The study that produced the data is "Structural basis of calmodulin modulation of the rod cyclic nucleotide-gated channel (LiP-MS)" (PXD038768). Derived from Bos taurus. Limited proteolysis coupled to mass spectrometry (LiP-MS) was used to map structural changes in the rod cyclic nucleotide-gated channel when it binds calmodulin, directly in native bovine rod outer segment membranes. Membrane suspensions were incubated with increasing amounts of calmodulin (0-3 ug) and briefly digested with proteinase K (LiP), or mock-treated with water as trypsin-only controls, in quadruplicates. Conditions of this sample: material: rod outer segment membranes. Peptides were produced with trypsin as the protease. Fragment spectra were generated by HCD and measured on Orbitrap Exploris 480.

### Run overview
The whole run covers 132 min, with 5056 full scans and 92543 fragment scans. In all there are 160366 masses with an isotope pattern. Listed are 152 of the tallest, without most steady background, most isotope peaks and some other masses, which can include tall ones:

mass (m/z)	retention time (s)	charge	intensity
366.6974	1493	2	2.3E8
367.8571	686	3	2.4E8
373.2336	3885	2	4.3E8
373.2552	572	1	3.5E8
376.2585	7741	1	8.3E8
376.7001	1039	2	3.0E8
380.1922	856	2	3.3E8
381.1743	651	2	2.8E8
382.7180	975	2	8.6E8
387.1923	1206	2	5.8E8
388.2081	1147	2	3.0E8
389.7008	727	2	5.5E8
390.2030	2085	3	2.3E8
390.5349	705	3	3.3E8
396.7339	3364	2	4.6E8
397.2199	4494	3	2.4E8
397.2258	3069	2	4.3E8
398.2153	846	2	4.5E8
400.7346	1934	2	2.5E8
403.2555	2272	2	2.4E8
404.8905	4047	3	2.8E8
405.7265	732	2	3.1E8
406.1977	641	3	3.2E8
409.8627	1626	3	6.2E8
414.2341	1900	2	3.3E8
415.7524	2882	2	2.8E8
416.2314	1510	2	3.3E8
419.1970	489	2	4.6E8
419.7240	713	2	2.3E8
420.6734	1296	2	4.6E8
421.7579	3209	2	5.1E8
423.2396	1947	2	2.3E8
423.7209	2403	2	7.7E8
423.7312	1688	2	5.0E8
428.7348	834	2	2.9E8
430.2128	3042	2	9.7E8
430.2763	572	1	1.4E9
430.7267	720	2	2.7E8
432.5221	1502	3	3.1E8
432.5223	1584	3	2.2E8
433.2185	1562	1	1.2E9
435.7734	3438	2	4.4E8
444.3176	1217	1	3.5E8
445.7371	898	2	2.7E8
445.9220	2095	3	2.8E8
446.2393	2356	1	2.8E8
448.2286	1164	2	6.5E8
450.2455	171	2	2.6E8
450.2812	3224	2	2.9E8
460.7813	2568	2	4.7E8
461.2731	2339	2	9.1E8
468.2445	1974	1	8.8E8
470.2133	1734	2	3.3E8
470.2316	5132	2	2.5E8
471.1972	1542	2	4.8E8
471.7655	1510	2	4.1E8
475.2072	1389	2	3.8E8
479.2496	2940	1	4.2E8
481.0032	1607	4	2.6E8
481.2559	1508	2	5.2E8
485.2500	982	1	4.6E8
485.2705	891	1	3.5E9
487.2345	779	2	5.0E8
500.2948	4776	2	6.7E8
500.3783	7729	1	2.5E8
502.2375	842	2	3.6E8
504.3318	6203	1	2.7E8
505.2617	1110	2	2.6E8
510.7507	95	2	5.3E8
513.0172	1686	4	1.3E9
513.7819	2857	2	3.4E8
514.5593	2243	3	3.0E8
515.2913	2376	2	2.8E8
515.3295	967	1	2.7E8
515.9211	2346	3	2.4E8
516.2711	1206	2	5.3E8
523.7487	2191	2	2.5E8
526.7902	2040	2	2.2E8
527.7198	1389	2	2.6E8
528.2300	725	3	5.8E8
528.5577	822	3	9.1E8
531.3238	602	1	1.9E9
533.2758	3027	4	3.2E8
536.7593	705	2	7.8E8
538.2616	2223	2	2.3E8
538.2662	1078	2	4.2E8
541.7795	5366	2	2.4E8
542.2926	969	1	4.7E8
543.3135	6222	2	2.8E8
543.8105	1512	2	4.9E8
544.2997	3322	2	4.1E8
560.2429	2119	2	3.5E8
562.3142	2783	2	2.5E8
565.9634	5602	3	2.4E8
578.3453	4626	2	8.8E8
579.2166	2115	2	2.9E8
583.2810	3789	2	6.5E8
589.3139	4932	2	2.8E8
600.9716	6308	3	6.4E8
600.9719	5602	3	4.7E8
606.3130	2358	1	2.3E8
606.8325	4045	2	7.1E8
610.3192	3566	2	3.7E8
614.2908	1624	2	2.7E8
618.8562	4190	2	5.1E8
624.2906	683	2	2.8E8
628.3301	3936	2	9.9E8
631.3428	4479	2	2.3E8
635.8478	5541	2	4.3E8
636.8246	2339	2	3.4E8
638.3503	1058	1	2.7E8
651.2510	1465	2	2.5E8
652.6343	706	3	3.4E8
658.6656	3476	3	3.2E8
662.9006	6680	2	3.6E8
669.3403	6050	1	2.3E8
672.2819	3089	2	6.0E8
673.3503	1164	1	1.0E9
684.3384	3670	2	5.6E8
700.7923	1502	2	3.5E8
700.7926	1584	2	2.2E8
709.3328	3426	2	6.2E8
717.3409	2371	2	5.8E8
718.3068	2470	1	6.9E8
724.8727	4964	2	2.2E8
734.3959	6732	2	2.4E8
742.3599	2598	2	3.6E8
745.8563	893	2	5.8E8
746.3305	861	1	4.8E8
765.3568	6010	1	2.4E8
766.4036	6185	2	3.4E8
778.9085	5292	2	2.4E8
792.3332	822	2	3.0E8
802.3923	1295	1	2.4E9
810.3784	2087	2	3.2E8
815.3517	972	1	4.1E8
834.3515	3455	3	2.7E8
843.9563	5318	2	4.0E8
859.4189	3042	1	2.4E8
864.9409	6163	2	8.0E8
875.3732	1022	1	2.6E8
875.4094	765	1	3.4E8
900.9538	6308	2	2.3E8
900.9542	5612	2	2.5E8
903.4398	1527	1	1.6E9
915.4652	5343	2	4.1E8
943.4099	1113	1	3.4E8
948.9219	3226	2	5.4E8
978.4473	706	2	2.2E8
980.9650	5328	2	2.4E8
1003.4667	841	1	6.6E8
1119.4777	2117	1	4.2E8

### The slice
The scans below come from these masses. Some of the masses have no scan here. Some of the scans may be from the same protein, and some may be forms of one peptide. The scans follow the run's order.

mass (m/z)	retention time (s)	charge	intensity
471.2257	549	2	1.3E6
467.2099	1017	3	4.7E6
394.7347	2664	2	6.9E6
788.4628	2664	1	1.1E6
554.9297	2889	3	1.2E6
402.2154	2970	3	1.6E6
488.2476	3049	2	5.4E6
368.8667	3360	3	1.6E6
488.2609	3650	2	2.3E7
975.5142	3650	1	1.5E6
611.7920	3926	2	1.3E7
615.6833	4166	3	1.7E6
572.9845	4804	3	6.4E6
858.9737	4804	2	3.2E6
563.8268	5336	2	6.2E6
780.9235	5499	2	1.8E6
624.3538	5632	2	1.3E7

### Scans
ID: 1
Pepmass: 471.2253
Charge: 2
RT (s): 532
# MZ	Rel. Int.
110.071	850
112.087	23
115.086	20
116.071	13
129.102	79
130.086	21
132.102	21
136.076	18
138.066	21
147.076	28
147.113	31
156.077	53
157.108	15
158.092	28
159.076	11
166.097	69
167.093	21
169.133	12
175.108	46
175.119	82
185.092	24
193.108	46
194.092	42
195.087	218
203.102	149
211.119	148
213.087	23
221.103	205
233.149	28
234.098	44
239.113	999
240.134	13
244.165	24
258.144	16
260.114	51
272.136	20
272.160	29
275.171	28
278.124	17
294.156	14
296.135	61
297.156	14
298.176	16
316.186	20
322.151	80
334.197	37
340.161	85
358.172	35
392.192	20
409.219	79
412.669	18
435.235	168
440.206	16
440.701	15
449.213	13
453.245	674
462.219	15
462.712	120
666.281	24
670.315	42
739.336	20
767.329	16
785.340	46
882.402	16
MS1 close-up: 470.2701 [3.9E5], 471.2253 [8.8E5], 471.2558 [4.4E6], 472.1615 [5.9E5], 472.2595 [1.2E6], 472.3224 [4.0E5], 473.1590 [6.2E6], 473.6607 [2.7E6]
Matches:
- RDYSSGTR (uncertain, 55%)
Assigned peaks: 175.119 = y1+, 670.315 = y6+, 785.340 = y7+, 272.136 = b2+, 666.281 = b6+, 767.329 = b7+, 157.108 = y1-H2O+, 158.092 = y1-NH3+, 739.336 = a7+, 462.219 = parent-H2O++, 462.712 = parent-NH3++, 112.087 = Imm-R-NH3, 136.076 = Imm-Y

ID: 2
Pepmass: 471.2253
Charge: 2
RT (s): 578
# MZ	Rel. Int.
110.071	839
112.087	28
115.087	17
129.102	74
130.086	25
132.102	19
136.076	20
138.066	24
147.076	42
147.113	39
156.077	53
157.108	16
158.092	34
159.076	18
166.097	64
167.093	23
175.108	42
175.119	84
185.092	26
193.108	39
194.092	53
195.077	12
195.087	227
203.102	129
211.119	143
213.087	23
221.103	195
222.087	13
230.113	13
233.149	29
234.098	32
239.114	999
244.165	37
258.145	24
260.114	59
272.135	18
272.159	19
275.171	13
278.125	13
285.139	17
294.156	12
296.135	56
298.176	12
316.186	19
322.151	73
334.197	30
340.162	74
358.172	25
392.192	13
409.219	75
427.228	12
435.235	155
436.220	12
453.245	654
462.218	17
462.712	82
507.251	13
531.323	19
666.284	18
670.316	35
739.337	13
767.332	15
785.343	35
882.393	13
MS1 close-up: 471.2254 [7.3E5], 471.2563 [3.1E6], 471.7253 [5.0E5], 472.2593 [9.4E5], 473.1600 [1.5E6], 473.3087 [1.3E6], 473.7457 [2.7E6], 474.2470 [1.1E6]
Matches:
- RDYSSGTR (favoured, 80%)
Assigned peaks: 175.119 = y1+, 507.251 = y5+, 670.316 = y6+, 785.343 = y7+, 272.135 = b2+, 666.284 = b6+, 767.332 = b7+, 157.108 = y1-H2O+, 158.092 = y1-NH3+, 739.337 = a7+, 462.218 = parent-H2O++, 462.712 = parent-NH3++, 112.087 = Imm-R-NH3, 136.076 = Imm-Y

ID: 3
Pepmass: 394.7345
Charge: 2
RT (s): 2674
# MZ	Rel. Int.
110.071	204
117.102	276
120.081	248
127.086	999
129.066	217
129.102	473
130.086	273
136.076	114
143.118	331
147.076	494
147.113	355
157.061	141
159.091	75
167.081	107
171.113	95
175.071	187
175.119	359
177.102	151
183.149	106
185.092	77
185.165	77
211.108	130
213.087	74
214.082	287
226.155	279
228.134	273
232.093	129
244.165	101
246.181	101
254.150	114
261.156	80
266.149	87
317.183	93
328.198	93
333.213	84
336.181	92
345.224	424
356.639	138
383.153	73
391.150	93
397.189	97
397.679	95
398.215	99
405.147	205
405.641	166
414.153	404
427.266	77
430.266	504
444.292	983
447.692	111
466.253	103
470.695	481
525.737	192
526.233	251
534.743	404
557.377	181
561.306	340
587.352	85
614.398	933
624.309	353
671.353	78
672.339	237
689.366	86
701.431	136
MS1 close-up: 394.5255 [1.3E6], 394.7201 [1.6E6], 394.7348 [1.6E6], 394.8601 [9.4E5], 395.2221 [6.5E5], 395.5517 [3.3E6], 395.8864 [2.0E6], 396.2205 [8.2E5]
Matches:
- SSGIVGIR (secure, 99%)
Assigned peaks: 175.119 = y1+, 345.224 = y3+, 444.292 = y4+, 557.377 = y5+, 614.398 = y6+, 701.431 = y7+, 175.071 = b2+, 232.093 = b3+, 328.198 = y3-NH3+, 427.266 = y4-NH3+, 157.061 = b2-H2O+, 214.082 = b3-H2O+, 147.076 = a2+

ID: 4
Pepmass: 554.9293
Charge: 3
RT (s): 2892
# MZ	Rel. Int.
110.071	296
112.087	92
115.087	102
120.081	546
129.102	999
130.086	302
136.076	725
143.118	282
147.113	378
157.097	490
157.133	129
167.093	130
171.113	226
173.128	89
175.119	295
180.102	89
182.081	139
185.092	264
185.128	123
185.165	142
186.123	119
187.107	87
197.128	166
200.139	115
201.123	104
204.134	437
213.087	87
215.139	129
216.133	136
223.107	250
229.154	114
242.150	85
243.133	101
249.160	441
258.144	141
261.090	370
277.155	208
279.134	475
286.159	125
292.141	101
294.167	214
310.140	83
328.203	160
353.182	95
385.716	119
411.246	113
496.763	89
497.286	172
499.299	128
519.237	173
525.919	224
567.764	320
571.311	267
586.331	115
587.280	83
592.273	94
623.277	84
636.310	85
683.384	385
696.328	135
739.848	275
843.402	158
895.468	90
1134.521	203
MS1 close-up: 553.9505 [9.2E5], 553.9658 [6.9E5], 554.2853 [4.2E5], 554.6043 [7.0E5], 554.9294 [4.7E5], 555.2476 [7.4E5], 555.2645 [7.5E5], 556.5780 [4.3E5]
Matches:
- SPSKEPH(cam)FTDFEGK (favoured, 75%)
Assigned peaks: 147.113 = y1+, 204.134 = y2+, 167.093 = y3++, 519.237 = y8++, 1134.521 = y9+, 567.764 = y9++, 739.848 = y12++, 525.919 = y13+++, 185.092 = b2+, 592.273 = b10++, 129.102 = y1-H2O+, 130.086 = y1-NH3+, 186.123 = y2-H2O+, 187.107 = y2-NH3+, 623.277 = y10-H2O++, 157.097 = a2+, 110.071 = Imm-H, 120.081 = Imm-F

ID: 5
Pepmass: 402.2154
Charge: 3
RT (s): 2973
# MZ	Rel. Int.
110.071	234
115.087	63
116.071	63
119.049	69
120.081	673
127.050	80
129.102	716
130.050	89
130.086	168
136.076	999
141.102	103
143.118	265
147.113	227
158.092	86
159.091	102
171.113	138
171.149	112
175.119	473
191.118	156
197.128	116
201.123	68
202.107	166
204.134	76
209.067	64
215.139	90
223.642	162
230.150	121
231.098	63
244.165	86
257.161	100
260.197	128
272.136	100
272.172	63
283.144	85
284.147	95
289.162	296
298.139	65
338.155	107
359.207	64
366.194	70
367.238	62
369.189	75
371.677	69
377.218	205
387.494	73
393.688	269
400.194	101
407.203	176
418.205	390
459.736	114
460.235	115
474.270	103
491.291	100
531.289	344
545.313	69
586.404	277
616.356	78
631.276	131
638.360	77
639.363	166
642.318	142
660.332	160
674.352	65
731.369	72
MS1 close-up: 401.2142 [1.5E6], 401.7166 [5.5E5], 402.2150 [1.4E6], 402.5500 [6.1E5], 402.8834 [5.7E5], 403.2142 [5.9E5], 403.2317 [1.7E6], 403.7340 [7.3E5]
Matches:
- TKFPAELENR (secure, 99%)
Assigned peaks: 175.119 = y1+, 289.162 = y2+, 418.205 = y3+, 531.289 = y4+, 660.332 = y5+, 731.369 = y6+, 230.150 = b2+, 377.218 = b3+, 474.270 = b4+, 545.313 = b5+, 674.352 = b6+, 158.092 = y1-NH3+, 272.136 = y2-NH3+, 400.194 = y3-H2O+, 642.318 = y5-H2O+, 359.207 = b3-H2O+, 298.139 = internal PAE, 120.081 = Imm-F

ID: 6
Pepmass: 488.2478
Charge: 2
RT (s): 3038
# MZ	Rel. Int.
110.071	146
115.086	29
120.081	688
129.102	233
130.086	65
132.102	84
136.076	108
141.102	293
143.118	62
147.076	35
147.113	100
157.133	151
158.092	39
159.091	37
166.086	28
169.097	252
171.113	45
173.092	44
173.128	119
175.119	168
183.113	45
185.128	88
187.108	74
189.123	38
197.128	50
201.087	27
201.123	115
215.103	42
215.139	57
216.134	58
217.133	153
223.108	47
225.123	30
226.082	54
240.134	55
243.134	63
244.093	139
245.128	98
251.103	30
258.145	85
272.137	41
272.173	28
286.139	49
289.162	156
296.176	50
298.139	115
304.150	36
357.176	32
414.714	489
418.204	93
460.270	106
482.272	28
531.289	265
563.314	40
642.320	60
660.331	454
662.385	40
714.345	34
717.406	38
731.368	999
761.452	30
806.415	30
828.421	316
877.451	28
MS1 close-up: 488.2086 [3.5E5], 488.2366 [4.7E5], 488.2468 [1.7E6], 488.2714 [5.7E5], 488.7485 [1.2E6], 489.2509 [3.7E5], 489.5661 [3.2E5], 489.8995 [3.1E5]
Against scan 5, the neutral mass is about 229.14 Da lighter. Shared peaks include scan 5's y1+, y2+, y3+, y4+, y5+ and y6+. Moved by the same mass: scan 5's b4+ to 245.128 (b2+ here).
Matches:
- FPAELENR (secure, 99%)
Assigned peaks: 175.119 = y1+, 289.162 = y2+, 418.204 = y3+, 531.289 = y4+, 660.331 = y5+, 731.368 = y6+, 828.421 = y7+, 414.714 = y7++, 245.128 = b2+, 158.092 = y1-NH3+, 272.137 = y2-NH3+, 642.320 = y5-H2O+, 714.345 = y6-NH3+, 217.133 = a2+, 141.102 = internal PA-CO, 169.097 = internal PA, 173.092 = internal AE-CO, 201.087 = internal AE, 215.139 = internal EL-CO, 225.123 = internal EL-H2O, 226.082 = internal EN-H2O, 243.134 = internal EL, 244.093 = internal EN, 298.139 = internal PAE, 357.176 = internal LEN, 120.081 = Imm-F

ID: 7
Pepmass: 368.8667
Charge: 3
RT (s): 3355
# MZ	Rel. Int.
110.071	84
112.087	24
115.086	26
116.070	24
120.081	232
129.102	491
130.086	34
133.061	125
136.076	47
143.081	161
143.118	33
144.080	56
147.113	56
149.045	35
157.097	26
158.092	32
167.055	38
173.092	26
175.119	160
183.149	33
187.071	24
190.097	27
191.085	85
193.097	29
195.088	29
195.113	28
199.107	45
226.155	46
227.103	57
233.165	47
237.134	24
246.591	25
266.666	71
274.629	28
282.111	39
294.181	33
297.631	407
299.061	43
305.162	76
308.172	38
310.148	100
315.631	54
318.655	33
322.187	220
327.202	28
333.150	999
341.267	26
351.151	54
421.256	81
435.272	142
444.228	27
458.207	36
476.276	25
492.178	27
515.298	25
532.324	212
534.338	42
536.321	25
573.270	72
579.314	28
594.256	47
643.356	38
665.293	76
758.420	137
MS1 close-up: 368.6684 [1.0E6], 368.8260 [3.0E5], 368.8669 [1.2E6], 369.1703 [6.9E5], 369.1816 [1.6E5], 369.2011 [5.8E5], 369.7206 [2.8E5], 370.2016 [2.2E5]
Matches:
- MKSPETKQR (probable, 90%)
Assigned peaks: 175.119 = y1+, 532.324 = y4+, 266.666 = y4++, 758.420 = y6+, 444.228 = b4+, 573.270 = b5+, 158.092 = y1-NH3+, 515.298 = y4-NH3+, 643.356 = y5-H2O+, 112.087 = Imm-R-NH3

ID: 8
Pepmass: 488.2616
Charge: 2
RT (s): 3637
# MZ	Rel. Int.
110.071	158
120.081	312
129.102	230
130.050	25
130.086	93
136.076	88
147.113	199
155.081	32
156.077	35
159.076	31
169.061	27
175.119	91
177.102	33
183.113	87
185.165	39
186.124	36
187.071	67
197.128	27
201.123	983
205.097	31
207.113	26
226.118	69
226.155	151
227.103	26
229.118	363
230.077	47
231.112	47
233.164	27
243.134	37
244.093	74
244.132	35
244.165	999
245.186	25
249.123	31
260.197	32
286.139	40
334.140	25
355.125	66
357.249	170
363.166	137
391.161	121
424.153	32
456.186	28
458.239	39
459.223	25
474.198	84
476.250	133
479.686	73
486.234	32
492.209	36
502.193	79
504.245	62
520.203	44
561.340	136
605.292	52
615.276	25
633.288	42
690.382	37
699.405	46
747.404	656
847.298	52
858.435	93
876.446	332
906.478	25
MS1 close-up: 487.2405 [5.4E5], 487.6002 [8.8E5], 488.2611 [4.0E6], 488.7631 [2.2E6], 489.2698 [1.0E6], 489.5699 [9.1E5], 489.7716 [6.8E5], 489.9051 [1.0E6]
Matches:
- VEGEGFLPK (secure, 99%)
Assigned peaks: 147.113 = y1+, 244.165 = y2+, 357.249 = y3+, 561.340 = y5+, 690.382 = y6+, 747.404 = y7+, 876.446 = y8+, 229.118 = b2+, 286.139 = b3+, 129.102 = y1-H2O+, 130.086 = y1-NH3+, 226.155 = y2-H2O+, 858.435 = y8-H2O+, 201.123 = a2+, 159.076 = internal EG-CO, 169.061 = internal EG-H2O, 177.102 = internal GF-CO, 187.071 = internal EG, 205.097 = internal GF, 244.093 = internal GEG, 334.140 = internal EGF, 391.161 = internal GEGF, 120.081 = Imm-F

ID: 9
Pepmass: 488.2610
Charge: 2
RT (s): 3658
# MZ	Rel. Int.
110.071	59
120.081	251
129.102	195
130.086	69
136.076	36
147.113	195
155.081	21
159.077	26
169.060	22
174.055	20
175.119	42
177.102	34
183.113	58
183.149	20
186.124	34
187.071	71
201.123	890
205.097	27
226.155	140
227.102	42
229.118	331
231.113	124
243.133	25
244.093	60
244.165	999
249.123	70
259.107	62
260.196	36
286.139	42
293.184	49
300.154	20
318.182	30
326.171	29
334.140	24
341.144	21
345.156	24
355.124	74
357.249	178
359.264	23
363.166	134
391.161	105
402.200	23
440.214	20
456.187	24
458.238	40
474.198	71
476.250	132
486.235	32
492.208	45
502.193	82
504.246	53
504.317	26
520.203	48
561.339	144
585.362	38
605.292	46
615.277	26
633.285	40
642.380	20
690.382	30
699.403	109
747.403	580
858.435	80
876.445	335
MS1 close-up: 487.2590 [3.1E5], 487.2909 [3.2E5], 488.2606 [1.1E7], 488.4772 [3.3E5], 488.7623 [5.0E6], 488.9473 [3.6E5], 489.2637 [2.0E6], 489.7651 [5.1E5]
The same precursor as scan 8 and at about the same time. Recurring here: that scan's b3+, y1+, y2+, y3+, y5+, y6+, y7+ and y8+.
Matches:
- VEGEGFLPK (secure, 99%)
Assigned peaks: 147.113 = y1+, 244.165 = y2+, 357.249 = y3+, 504.317 = y4+, 561.339 = y5+, 690.382 = y6+, 747.403 = y7+, 876.445 = y8+, 229.118 = b2+, 286.139 = b3+, 129.102 = y1-H2O+, 130.086 = y1-NH3+, 226.155 = y2-H2O+, 858.435 = y8-H2O+, 201.123 = a2+, 159.077 = internal EG-CO, 169.060 = internal EG-H2O, 177.102 = internal GF-CO, 187.071 = internal EG, 205.097 = internal GF, 244.093 = internal GEG, 318.182 = internal GFL, 334.140 = internal EGF, 391.161 = internal GEGF, 120.081 = Imm-F

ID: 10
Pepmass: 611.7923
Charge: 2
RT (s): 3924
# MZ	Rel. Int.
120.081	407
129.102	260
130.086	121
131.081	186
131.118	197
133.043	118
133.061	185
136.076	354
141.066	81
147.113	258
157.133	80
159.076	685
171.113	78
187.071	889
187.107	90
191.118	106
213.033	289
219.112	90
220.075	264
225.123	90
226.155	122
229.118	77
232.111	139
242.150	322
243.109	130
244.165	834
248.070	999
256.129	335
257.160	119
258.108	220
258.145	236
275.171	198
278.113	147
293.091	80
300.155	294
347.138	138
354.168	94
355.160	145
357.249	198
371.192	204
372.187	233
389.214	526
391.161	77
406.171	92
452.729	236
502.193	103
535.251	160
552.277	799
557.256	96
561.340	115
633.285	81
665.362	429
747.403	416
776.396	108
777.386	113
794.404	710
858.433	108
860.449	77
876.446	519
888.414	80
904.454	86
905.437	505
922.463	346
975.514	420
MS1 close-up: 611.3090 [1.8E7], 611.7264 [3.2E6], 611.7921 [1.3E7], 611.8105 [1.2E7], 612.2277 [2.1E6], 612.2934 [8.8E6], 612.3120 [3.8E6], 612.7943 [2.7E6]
Compared with scan 8, the neutral mass is about 247.06 Da heavier. Recurring here: scan 8's y1+, y2+, y3+, y5+, y7+ and y8+.
Matches:
- SC(cam)VEGEGFLPK (secure, 99%)
Assigned peaks: 147.113 = y1+, 244.165 = y2+, 357.249 = y3+, 561.340 = y5+, 747.403 = y7+, 876.446 = y8+, 975.514 = y9+, 248.070 = b2+, 347.138 = b3+, 129.102 = y1-H2O+, 130.086 = y1-NH3+, 226.155 = y2-H2O+, 858.433 = y8-H2O+, 220.075 = a2+, 391.161 = internal GEGF, 120.081 = Imm-F, 133.043 = Imm-C(cam)
Apparently also in the isolation window: DALQEIYNQK (2+, m/z 611.31): 187.071 = b2+, 275.171 = y2+, 300.155 = b3+, 389.214 = y3+, 552.277 = y4+, 557.256 = b5+, 665.362 = y5+, 794.404 = y6+, 922.463 = y7+

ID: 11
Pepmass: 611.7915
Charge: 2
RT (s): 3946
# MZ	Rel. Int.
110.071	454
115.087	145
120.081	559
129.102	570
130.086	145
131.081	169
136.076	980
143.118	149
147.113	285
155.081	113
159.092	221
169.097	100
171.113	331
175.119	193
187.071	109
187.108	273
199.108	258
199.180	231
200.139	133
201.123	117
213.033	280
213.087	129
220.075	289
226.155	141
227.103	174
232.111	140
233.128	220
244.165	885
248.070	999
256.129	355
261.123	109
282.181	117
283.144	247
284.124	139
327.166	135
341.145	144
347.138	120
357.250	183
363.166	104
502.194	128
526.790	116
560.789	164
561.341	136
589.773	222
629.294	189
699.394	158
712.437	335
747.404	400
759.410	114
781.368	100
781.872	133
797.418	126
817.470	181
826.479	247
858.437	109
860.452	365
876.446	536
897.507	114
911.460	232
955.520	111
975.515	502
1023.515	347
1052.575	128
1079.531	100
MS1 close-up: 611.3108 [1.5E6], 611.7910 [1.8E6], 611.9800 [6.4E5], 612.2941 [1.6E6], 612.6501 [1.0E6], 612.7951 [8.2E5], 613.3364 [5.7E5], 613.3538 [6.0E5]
Same precursor as scan 10 and at about the same time. The peaks in common include that scan's b3+, y1+, y2+, y3+, y5+, y7+, y8+ and y9+.
Matches:
- SC(cam)VEGEGFLPK (secure, 99%)
Assigned peaks: 147.113 = y1+, 244.165 = y2+, 357.250 = y3+, 561.341 = y5+, 747.404 = y7+, 876.446 = y8+, 975.515 = y9+, 248.070 = b2+, 347.138 = b3+, 129.102 = y1-H2O+, 130.086 = y1-NH3+, 226.155 = y2-H2O+, 858.437 = y8-H2O+, 220.075 = a2+, 120.081 = Imm-F

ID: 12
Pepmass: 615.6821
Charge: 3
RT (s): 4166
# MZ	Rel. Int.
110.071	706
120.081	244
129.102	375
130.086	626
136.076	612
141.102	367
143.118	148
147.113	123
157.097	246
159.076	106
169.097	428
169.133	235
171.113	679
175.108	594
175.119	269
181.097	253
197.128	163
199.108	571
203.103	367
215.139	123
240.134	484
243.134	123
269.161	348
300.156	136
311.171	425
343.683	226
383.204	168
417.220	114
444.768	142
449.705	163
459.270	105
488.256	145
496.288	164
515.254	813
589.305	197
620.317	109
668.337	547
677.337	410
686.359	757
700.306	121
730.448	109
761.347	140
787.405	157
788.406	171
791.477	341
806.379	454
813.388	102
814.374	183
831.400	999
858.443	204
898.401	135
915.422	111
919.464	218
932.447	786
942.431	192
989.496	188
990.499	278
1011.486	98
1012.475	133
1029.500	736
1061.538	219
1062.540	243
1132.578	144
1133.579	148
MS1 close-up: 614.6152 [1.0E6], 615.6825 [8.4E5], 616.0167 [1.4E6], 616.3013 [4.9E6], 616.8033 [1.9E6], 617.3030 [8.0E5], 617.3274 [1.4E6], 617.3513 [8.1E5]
Matches:
- KHLEGLLPVATPTAGGQR (secure, 99%)
Assigned peaks: 175.119 = y1+, 417.220 = y4+, 488.256 = y5+, 589.305 = y6+, 686.359 = y7+, 343.683 = y7++, 787.405 = y8+, 858.443 = y9+, 791.477 = b7+, 444.768 = b8++, 110.071 = Imm-H

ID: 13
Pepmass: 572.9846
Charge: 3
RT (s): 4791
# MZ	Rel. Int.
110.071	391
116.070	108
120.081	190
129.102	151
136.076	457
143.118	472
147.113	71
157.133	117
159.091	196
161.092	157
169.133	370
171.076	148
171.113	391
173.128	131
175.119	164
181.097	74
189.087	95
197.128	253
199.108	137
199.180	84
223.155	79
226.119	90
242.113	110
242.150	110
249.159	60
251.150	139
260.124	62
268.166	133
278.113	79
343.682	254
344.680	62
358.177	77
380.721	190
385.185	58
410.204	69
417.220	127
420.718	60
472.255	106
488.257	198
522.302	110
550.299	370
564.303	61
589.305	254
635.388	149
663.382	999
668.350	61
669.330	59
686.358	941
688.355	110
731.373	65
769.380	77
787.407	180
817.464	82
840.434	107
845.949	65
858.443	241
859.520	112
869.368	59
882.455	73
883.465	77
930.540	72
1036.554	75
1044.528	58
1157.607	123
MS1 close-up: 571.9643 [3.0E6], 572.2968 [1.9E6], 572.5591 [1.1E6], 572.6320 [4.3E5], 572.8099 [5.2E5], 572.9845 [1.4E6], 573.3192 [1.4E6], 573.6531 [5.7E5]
Relative to scan 12, this peptide measures about 128.09 Da lighter. Recurring here: scan 12's y1+, y4+, y5+, y6+, y7+, y7++, y8+ and y9+. Shifted by that mass, divided by the ion's charge: scan 12's b7+ to 663.382 (b6+ here), b8++ to 380.721 (b7++ here).
Matches:
- HLEGLLPVATPTAGGQR (secure, 99%)
Assigned peaks: 175.119 = y1+, 417.220 = y4+, 488.257 = y5+, 589.305 = y6+, 686.358 = y7+, 343.682 = y7++, 787.407 = y8+, 858.443 = y9+, 251.150 = b2+, 550.299 = b5+, 663.382 = b6+, 380.721 = b7++, 930.540 = b9+, 668.350 = y7-H2O+, 669.330 = y7-NH3+, 840.434 = y9-H2O+, 420.718 = y9-H2O++, 1036.554 = y11-H2O+, 223.155 = a2+, 522.302 = a5+, 635.388 = a6+, 169.133 = internal PV-CO, 181.097 = internal TP-H2O, 197.128 = internal PV, 199.108 = internal TP, 268.166 = internal PVA, 110.071 = Imm-H
Apparently also in the isolation window: AVALQNPQAHVIENLHAAAYR (4+, m/z 572.31): 171.113 = b2+, 242.150 = b3+, 688.355 = y6+, 1044.528 = y9+, 1157.607 = y10+

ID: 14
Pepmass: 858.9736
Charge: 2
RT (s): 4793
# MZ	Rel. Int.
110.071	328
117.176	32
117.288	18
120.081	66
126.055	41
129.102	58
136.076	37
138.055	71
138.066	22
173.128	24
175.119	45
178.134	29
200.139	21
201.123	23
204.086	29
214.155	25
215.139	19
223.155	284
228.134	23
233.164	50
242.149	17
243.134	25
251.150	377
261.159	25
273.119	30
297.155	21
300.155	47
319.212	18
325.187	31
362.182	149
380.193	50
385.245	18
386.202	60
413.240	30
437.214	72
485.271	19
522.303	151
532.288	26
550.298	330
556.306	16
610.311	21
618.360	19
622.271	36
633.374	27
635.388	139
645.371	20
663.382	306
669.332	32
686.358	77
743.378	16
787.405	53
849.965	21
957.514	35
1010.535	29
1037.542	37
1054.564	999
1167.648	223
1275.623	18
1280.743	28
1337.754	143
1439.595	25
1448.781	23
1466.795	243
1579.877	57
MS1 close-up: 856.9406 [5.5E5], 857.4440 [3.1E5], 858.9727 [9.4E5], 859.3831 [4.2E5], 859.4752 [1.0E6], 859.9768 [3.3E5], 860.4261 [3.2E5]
The same neutral mass as scan 13, in a different charge state and at about the same time. Shared peaks include scan 13's b2+, b5+, b6+, y1+, y7+ and y8+.
Matches:
- HLEGLLPVATPTAGGQR (secure, 99%)
Assigned peaks: 175.119 = y1+, 686.358 = y7+, 787.405 = y8+, 957.514 = y10+, 1054.564 = y11+, 1167.648 = y12+, 1280.743 = y13+, 1337.754 = y14+, 1466.795 = y15+, 1579.877 = y16+, 251.150 = b2+, 380.193 = b3+, 437.214 = b4+, 550.298 = b5+, 663.382 = b6+, 669.332 = y7-NH3+, 1037.542 = y11-NH3+, 1448.781 = y15-H2O+, 362.182 = b3-H2O+, 532.288 = b5-H2O+, 645.371 = b6-H2O+, 223.155 = a2+, 522.303 = a5+, 635.388 = a6+, 849.965 = parent-H2O++, 215.139 = internal LE-CO, 243.134 = internal LE, 300.155 = internal LEG, 413.240 = internal LEGL, 110.071 = Imm-H

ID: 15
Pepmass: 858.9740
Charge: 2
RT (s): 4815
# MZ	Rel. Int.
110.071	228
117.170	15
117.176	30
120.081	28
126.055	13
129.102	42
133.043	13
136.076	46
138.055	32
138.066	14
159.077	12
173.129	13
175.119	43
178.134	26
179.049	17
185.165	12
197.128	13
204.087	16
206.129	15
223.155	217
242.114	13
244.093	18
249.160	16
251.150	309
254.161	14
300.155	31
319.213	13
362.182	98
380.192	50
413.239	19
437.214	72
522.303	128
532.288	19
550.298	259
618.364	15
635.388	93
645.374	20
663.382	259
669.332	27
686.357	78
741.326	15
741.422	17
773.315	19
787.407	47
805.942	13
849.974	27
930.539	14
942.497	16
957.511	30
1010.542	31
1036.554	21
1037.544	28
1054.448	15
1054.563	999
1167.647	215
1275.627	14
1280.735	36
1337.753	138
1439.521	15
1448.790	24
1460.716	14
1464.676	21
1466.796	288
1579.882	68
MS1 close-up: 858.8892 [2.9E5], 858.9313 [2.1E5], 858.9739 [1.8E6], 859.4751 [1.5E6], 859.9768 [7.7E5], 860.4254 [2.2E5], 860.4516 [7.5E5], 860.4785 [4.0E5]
Same precursor as scan 14 and at about the same time. The peaks in common include that scan's y8+, y10+, y11+, y12+, y13+, y14+, y15+ and y16+.
Matches:
- HLEGLLPVATPTAGGQR (secure, 99%)
Assigned peaks: 175.119 = y1+, 686.357 = y7+, 787.407 = y8+, 957.511 = y10+, 1054.563 = y11+, 1167.647 = y12+, 1280.735 = y13+, 1337.753 = y14+, 1466.796 = y15+, 1579.882 = y16+, 251.150 = b2+, 380.192 = b3+, 437.214 = b4+, 550.298 = b5+, 663.382 = b6+, 930.539 = b9+, 669.332 = y7-NH3+, 1036.554 = y11-H2O+, 1037.544 = y11-NH3+, 1448.790 = y15-H2O+, 362.182 = b3-H2O+, 532.288 = b5-H2O+, 645.374 = b6-H2O+, 223.155 = a2+, 522.303 = a5+, 635.388 = a6+, 849.974 = parent-H2O++, 197.128 = internal PV, 300.155 = internal LEG, 413.239 = internal LEGL, 110.071 = Imm-H

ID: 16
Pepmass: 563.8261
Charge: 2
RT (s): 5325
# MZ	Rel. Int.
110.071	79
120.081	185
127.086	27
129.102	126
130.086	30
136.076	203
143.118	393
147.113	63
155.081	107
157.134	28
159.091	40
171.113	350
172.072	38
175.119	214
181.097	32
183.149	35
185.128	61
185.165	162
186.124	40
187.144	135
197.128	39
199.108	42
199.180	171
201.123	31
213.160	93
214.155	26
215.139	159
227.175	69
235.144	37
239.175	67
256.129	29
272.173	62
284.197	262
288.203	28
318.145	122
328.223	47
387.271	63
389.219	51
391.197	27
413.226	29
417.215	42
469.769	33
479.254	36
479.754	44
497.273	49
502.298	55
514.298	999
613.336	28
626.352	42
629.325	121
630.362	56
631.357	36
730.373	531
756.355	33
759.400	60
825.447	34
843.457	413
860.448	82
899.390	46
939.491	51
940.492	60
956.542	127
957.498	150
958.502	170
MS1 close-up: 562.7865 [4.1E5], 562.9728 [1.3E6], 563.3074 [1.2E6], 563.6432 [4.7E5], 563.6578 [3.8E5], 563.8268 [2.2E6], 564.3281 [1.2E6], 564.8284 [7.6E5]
Matches:
- GLLLTDPIER (secure, 99%)
Assigned peaks: 175.119 = y1+, 514.298 = y4+, 629.325 = y5+, 730.373 = y6+, 843.457 = y7+, 956.542 = y8+, 171.113 = b2+, 284.197 = b3+, 497.273 = y4-NH3+, 825.447 = y7-H2O+, 413.226 = y7-H2O++, 469.769 = y8-H2O++, 143.118 = a2+, 187.144 = internal LT-CO, 197.128 = internal LT-H2O, 199.180 = internal LL-CO, 215.139 = internal LT, 227.175 = internal LL, 328.223 = internal LLT

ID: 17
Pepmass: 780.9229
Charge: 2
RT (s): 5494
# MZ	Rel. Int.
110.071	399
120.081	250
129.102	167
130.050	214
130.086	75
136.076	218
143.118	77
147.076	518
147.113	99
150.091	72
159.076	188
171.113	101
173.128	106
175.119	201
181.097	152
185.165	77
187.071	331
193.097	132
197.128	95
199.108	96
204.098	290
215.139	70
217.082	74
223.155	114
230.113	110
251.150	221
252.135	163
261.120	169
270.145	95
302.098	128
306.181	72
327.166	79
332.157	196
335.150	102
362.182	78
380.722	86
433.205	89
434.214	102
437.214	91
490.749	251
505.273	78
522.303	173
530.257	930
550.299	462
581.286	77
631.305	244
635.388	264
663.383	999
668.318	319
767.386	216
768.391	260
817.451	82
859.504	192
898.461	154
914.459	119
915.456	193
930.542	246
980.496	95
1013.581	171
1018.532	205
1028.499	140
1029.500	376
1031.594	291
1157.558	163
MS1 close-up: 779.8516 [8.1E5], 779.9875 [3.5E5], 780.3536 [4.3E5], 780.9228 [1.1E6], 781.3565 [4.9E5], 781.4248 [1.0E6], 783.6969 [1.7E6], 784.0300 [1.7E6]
Relative to scan 13, this peptide measures about 156.10 Da lighter. Recurring here: scan 13's b2+, b5+, b6+ and b9+. Shifted by that mass: that scan's y4+ to 261.120 (y3+ here), y5+ to 332.157 (y4+ here), y6+ to 433.205 (y5+ here), y7+ to 530.257 (y6+ here), y8+ to 631.305 (y7+ here).
Matches:
- HLEGLLPVATPTAGGQ (secure, 99%)
Assigned peaks: 147.076 = y1+, 204.098 = y2+, 261.120 = y3+, 332.157 = y4+, 433.205 = y5+, 530.257 = y6+, 631.305 = y7+, 898.461 = y10+, 251.150 = b2+, 437.214 = b4+, 550.299 = b5+, 663.383 = b6+, 859.504 = b8+, 930.542 = b9+, 1031.594 = b10+, 130.050 = y1-NH3+, 187.071 = y2-NH3+, 362.182 = b3-H2O+, 1013.581 = b10-H2O+, 223.155 = a2+, 522.303 = a5+, 635.388 = a6+, 143.118 = internal GL-CO, 171.113 = internal GL, 181.097 = internal TP-H2O, 197.128 = internal PV, 199.108 = internal TP, 230.113 = internal TAG, 252.135 = internal ATP-H2O, 270.145 = internal ATP, 327.166 = internal PTAG, 110.071 = Imm-H

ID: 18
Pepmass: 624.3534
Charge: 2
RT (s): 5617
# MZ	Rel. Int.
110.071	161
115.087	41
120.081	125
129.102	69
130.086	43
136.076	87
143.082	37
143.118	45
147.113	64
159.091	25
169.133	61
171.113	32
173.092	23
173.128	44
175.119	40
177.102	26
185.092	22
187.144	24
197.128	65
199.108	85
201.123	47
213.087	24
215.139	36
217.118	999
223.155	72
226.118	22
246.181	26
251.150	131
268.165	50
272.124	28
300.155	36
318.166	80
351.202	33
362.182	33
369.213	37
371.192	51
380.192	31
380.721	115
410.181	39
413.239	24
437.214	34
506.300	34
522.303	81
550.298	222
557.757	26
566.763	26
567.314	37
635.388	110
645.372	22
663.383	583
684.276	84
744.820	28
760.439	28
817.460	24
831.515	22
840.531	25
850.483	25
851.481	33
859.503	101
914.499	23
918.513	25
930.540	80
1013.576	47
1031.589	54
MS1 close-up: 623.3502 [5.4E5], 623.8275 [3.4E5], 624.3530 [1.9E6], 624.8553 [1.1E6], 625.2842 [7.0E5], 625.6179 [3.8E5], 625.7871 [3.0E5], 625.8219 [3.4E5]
Compared with scan 17, the neutral mass is about 313.14 Da lighter. The peaks in common include scan 17's b2+, b4+, b5+, b6+, b8+, b9+ and b10+. Moved by the same mass: scan 17's y6+ to 217.118 (y2+ here), y7+ to 318.166 (y3+ here).
Matches:
- HLEGLLPVATPT (secure, 99%)
Assigned peaks: 217.118 = y2+, 318.166 = y3+, 251.150 = b2+, 380.192 = b3+, 437.214 = b4+, 550.298 = b5+, 663.383 = b6+, 760.439 = b7+, 380.721 = b7++, 859.503 = b8+, 930.540 = b9+, 1031.589 = b10+, 199.108 = y2-H2O+, 300.155 = y3-H2O+, 371.192 = y4-H2O+, 567.314 = y6-H2O+, 362.182 = b3-H2O+, 645.372 = b6-H2O+, 1013.576 = b10-H2O+, 223.155 = a2+, 522.303 = a5+, 635.388 = a6+, 143.118 = internal GL-CO, 169.133 = internal PV-CO, 171.113 = internal GL, 173.092 = internal AT, 197.128 = internal PV, 268.165 = internal PVA, 369.213 = internal PVAT, 413.239 = internal LEGL, 110.071 = Imm-H

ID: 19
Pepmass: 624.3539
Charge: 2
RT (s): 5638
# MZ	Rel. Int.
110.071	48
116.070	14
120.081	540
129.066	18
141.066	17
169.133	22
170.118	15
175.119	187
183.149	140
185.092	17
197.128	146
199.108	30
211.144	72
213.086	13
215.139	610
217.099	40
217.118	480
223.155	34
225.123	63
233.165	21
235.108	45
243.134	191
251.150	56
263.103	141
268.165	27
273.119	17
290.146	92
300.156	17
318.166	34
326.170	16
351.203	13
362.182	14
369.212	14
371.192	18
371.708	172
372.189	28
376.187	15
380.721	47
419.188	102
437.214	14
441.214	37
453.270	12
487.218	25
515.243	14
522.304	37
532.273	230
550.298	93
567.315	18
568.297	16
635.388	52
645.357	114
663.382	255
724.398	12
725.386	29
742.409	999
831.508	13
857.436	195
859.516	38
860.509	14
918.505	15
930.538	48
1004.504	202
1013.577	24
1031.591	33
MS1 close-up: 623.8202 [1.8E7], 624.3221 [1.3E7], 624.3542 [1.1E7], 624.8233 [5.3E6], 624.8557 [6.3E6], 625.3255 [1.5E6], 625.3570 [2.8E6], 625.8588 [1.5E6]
Same precursor as scan 18 and at about the same time. Shared peaks include that scan's b4+, b5+, b6+, b7++, b9+, b10+, y2+ and y3+.
Matches:
- HLEGLLPVATPT (secure, 99%)
Assigned peaks: 217.118 = y2+, 318.166 = y3+, 251.150 = b2+, 437.214 = b4+, 550.298 = b5+, 663.382 = b6+, 380.721 = b7++, 930.538 = b9+, 1031.591 = b10+, 199.108 = y2-H2O+, 300.156 = y3-H2O+, 371.192 = y4-H2O+, 567.315 = y6-H2O+, 362.182 = b3-H2O+, 1013.577 = b10-H2O+, 223.155 = a2+, 522.304 = a5+, 635.388 = a6+, 268.165 = internal PVA, 369.212 = internal PVAT, 110.071 = Imm-H

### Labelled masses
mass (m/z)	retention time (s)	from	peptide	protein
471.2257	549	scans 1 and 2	RDYSSGTR (uncertain)	GOLGA7, if the peptide is right
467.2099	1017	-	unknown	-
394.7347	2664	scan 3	SSGIVGIR	SLC38A3
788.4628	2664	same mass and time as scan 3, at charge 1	SSGIVGIR	SLC38A3
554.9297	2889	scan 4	SPSKEPH(cam)FTDFEGK (uncertain)	SLC38A3, if the peptide is right
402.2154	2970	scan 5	TKFPAELENR	GOLGA7
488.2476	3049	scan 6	FPAELENR	GOLGA7
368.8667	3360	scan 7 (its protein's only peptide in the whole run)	MKSPETKQR	KMT2E (rests on one peptide)
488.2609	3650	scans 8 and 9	VEGEGFLPK	SLC38A3
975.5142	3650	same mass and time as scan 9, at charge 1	VEGEGFLPK	SLC38A3
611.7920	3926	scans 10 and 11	SC(cam)VEGEGFLPK	SLC38A3
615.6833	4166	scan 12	KHLEGLLPVATPTAGGQR	SLC38A3
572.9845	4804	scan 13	HLEGLLPVATPTAGGQR	SLC38A3
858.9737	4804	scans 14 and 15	HLEGLLPVATPTAGGQR	SLC38A3
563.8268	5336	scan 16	GLLLTDPIER	GOLGA7
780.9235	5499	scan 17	HLEGLLPVATPTAGGQ	SLC38A3
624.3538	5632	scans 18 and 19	HLEGLLPVATPT	SLC38A3

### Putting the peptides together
- Scans 3, 8, 9, 10, 11, 12, 13, 14, 15, 17, 18 and 19: 7 peptides of Solute carrier family 38 member 3 (SLC38A3, A0AAA9SJW7). These scans cover residues 56-73, 80-90 and 159-166 of its 543 residues. Scan 4 may belong here too.
- Scans 5, 6 and 16: 3 peptides of Golgin subfamily A member 7 (GOLGA7, Q5EA55). These scans cover residues 28-37 and 109-118 of its 137 residues. Scans 1 and 2 may belong here too.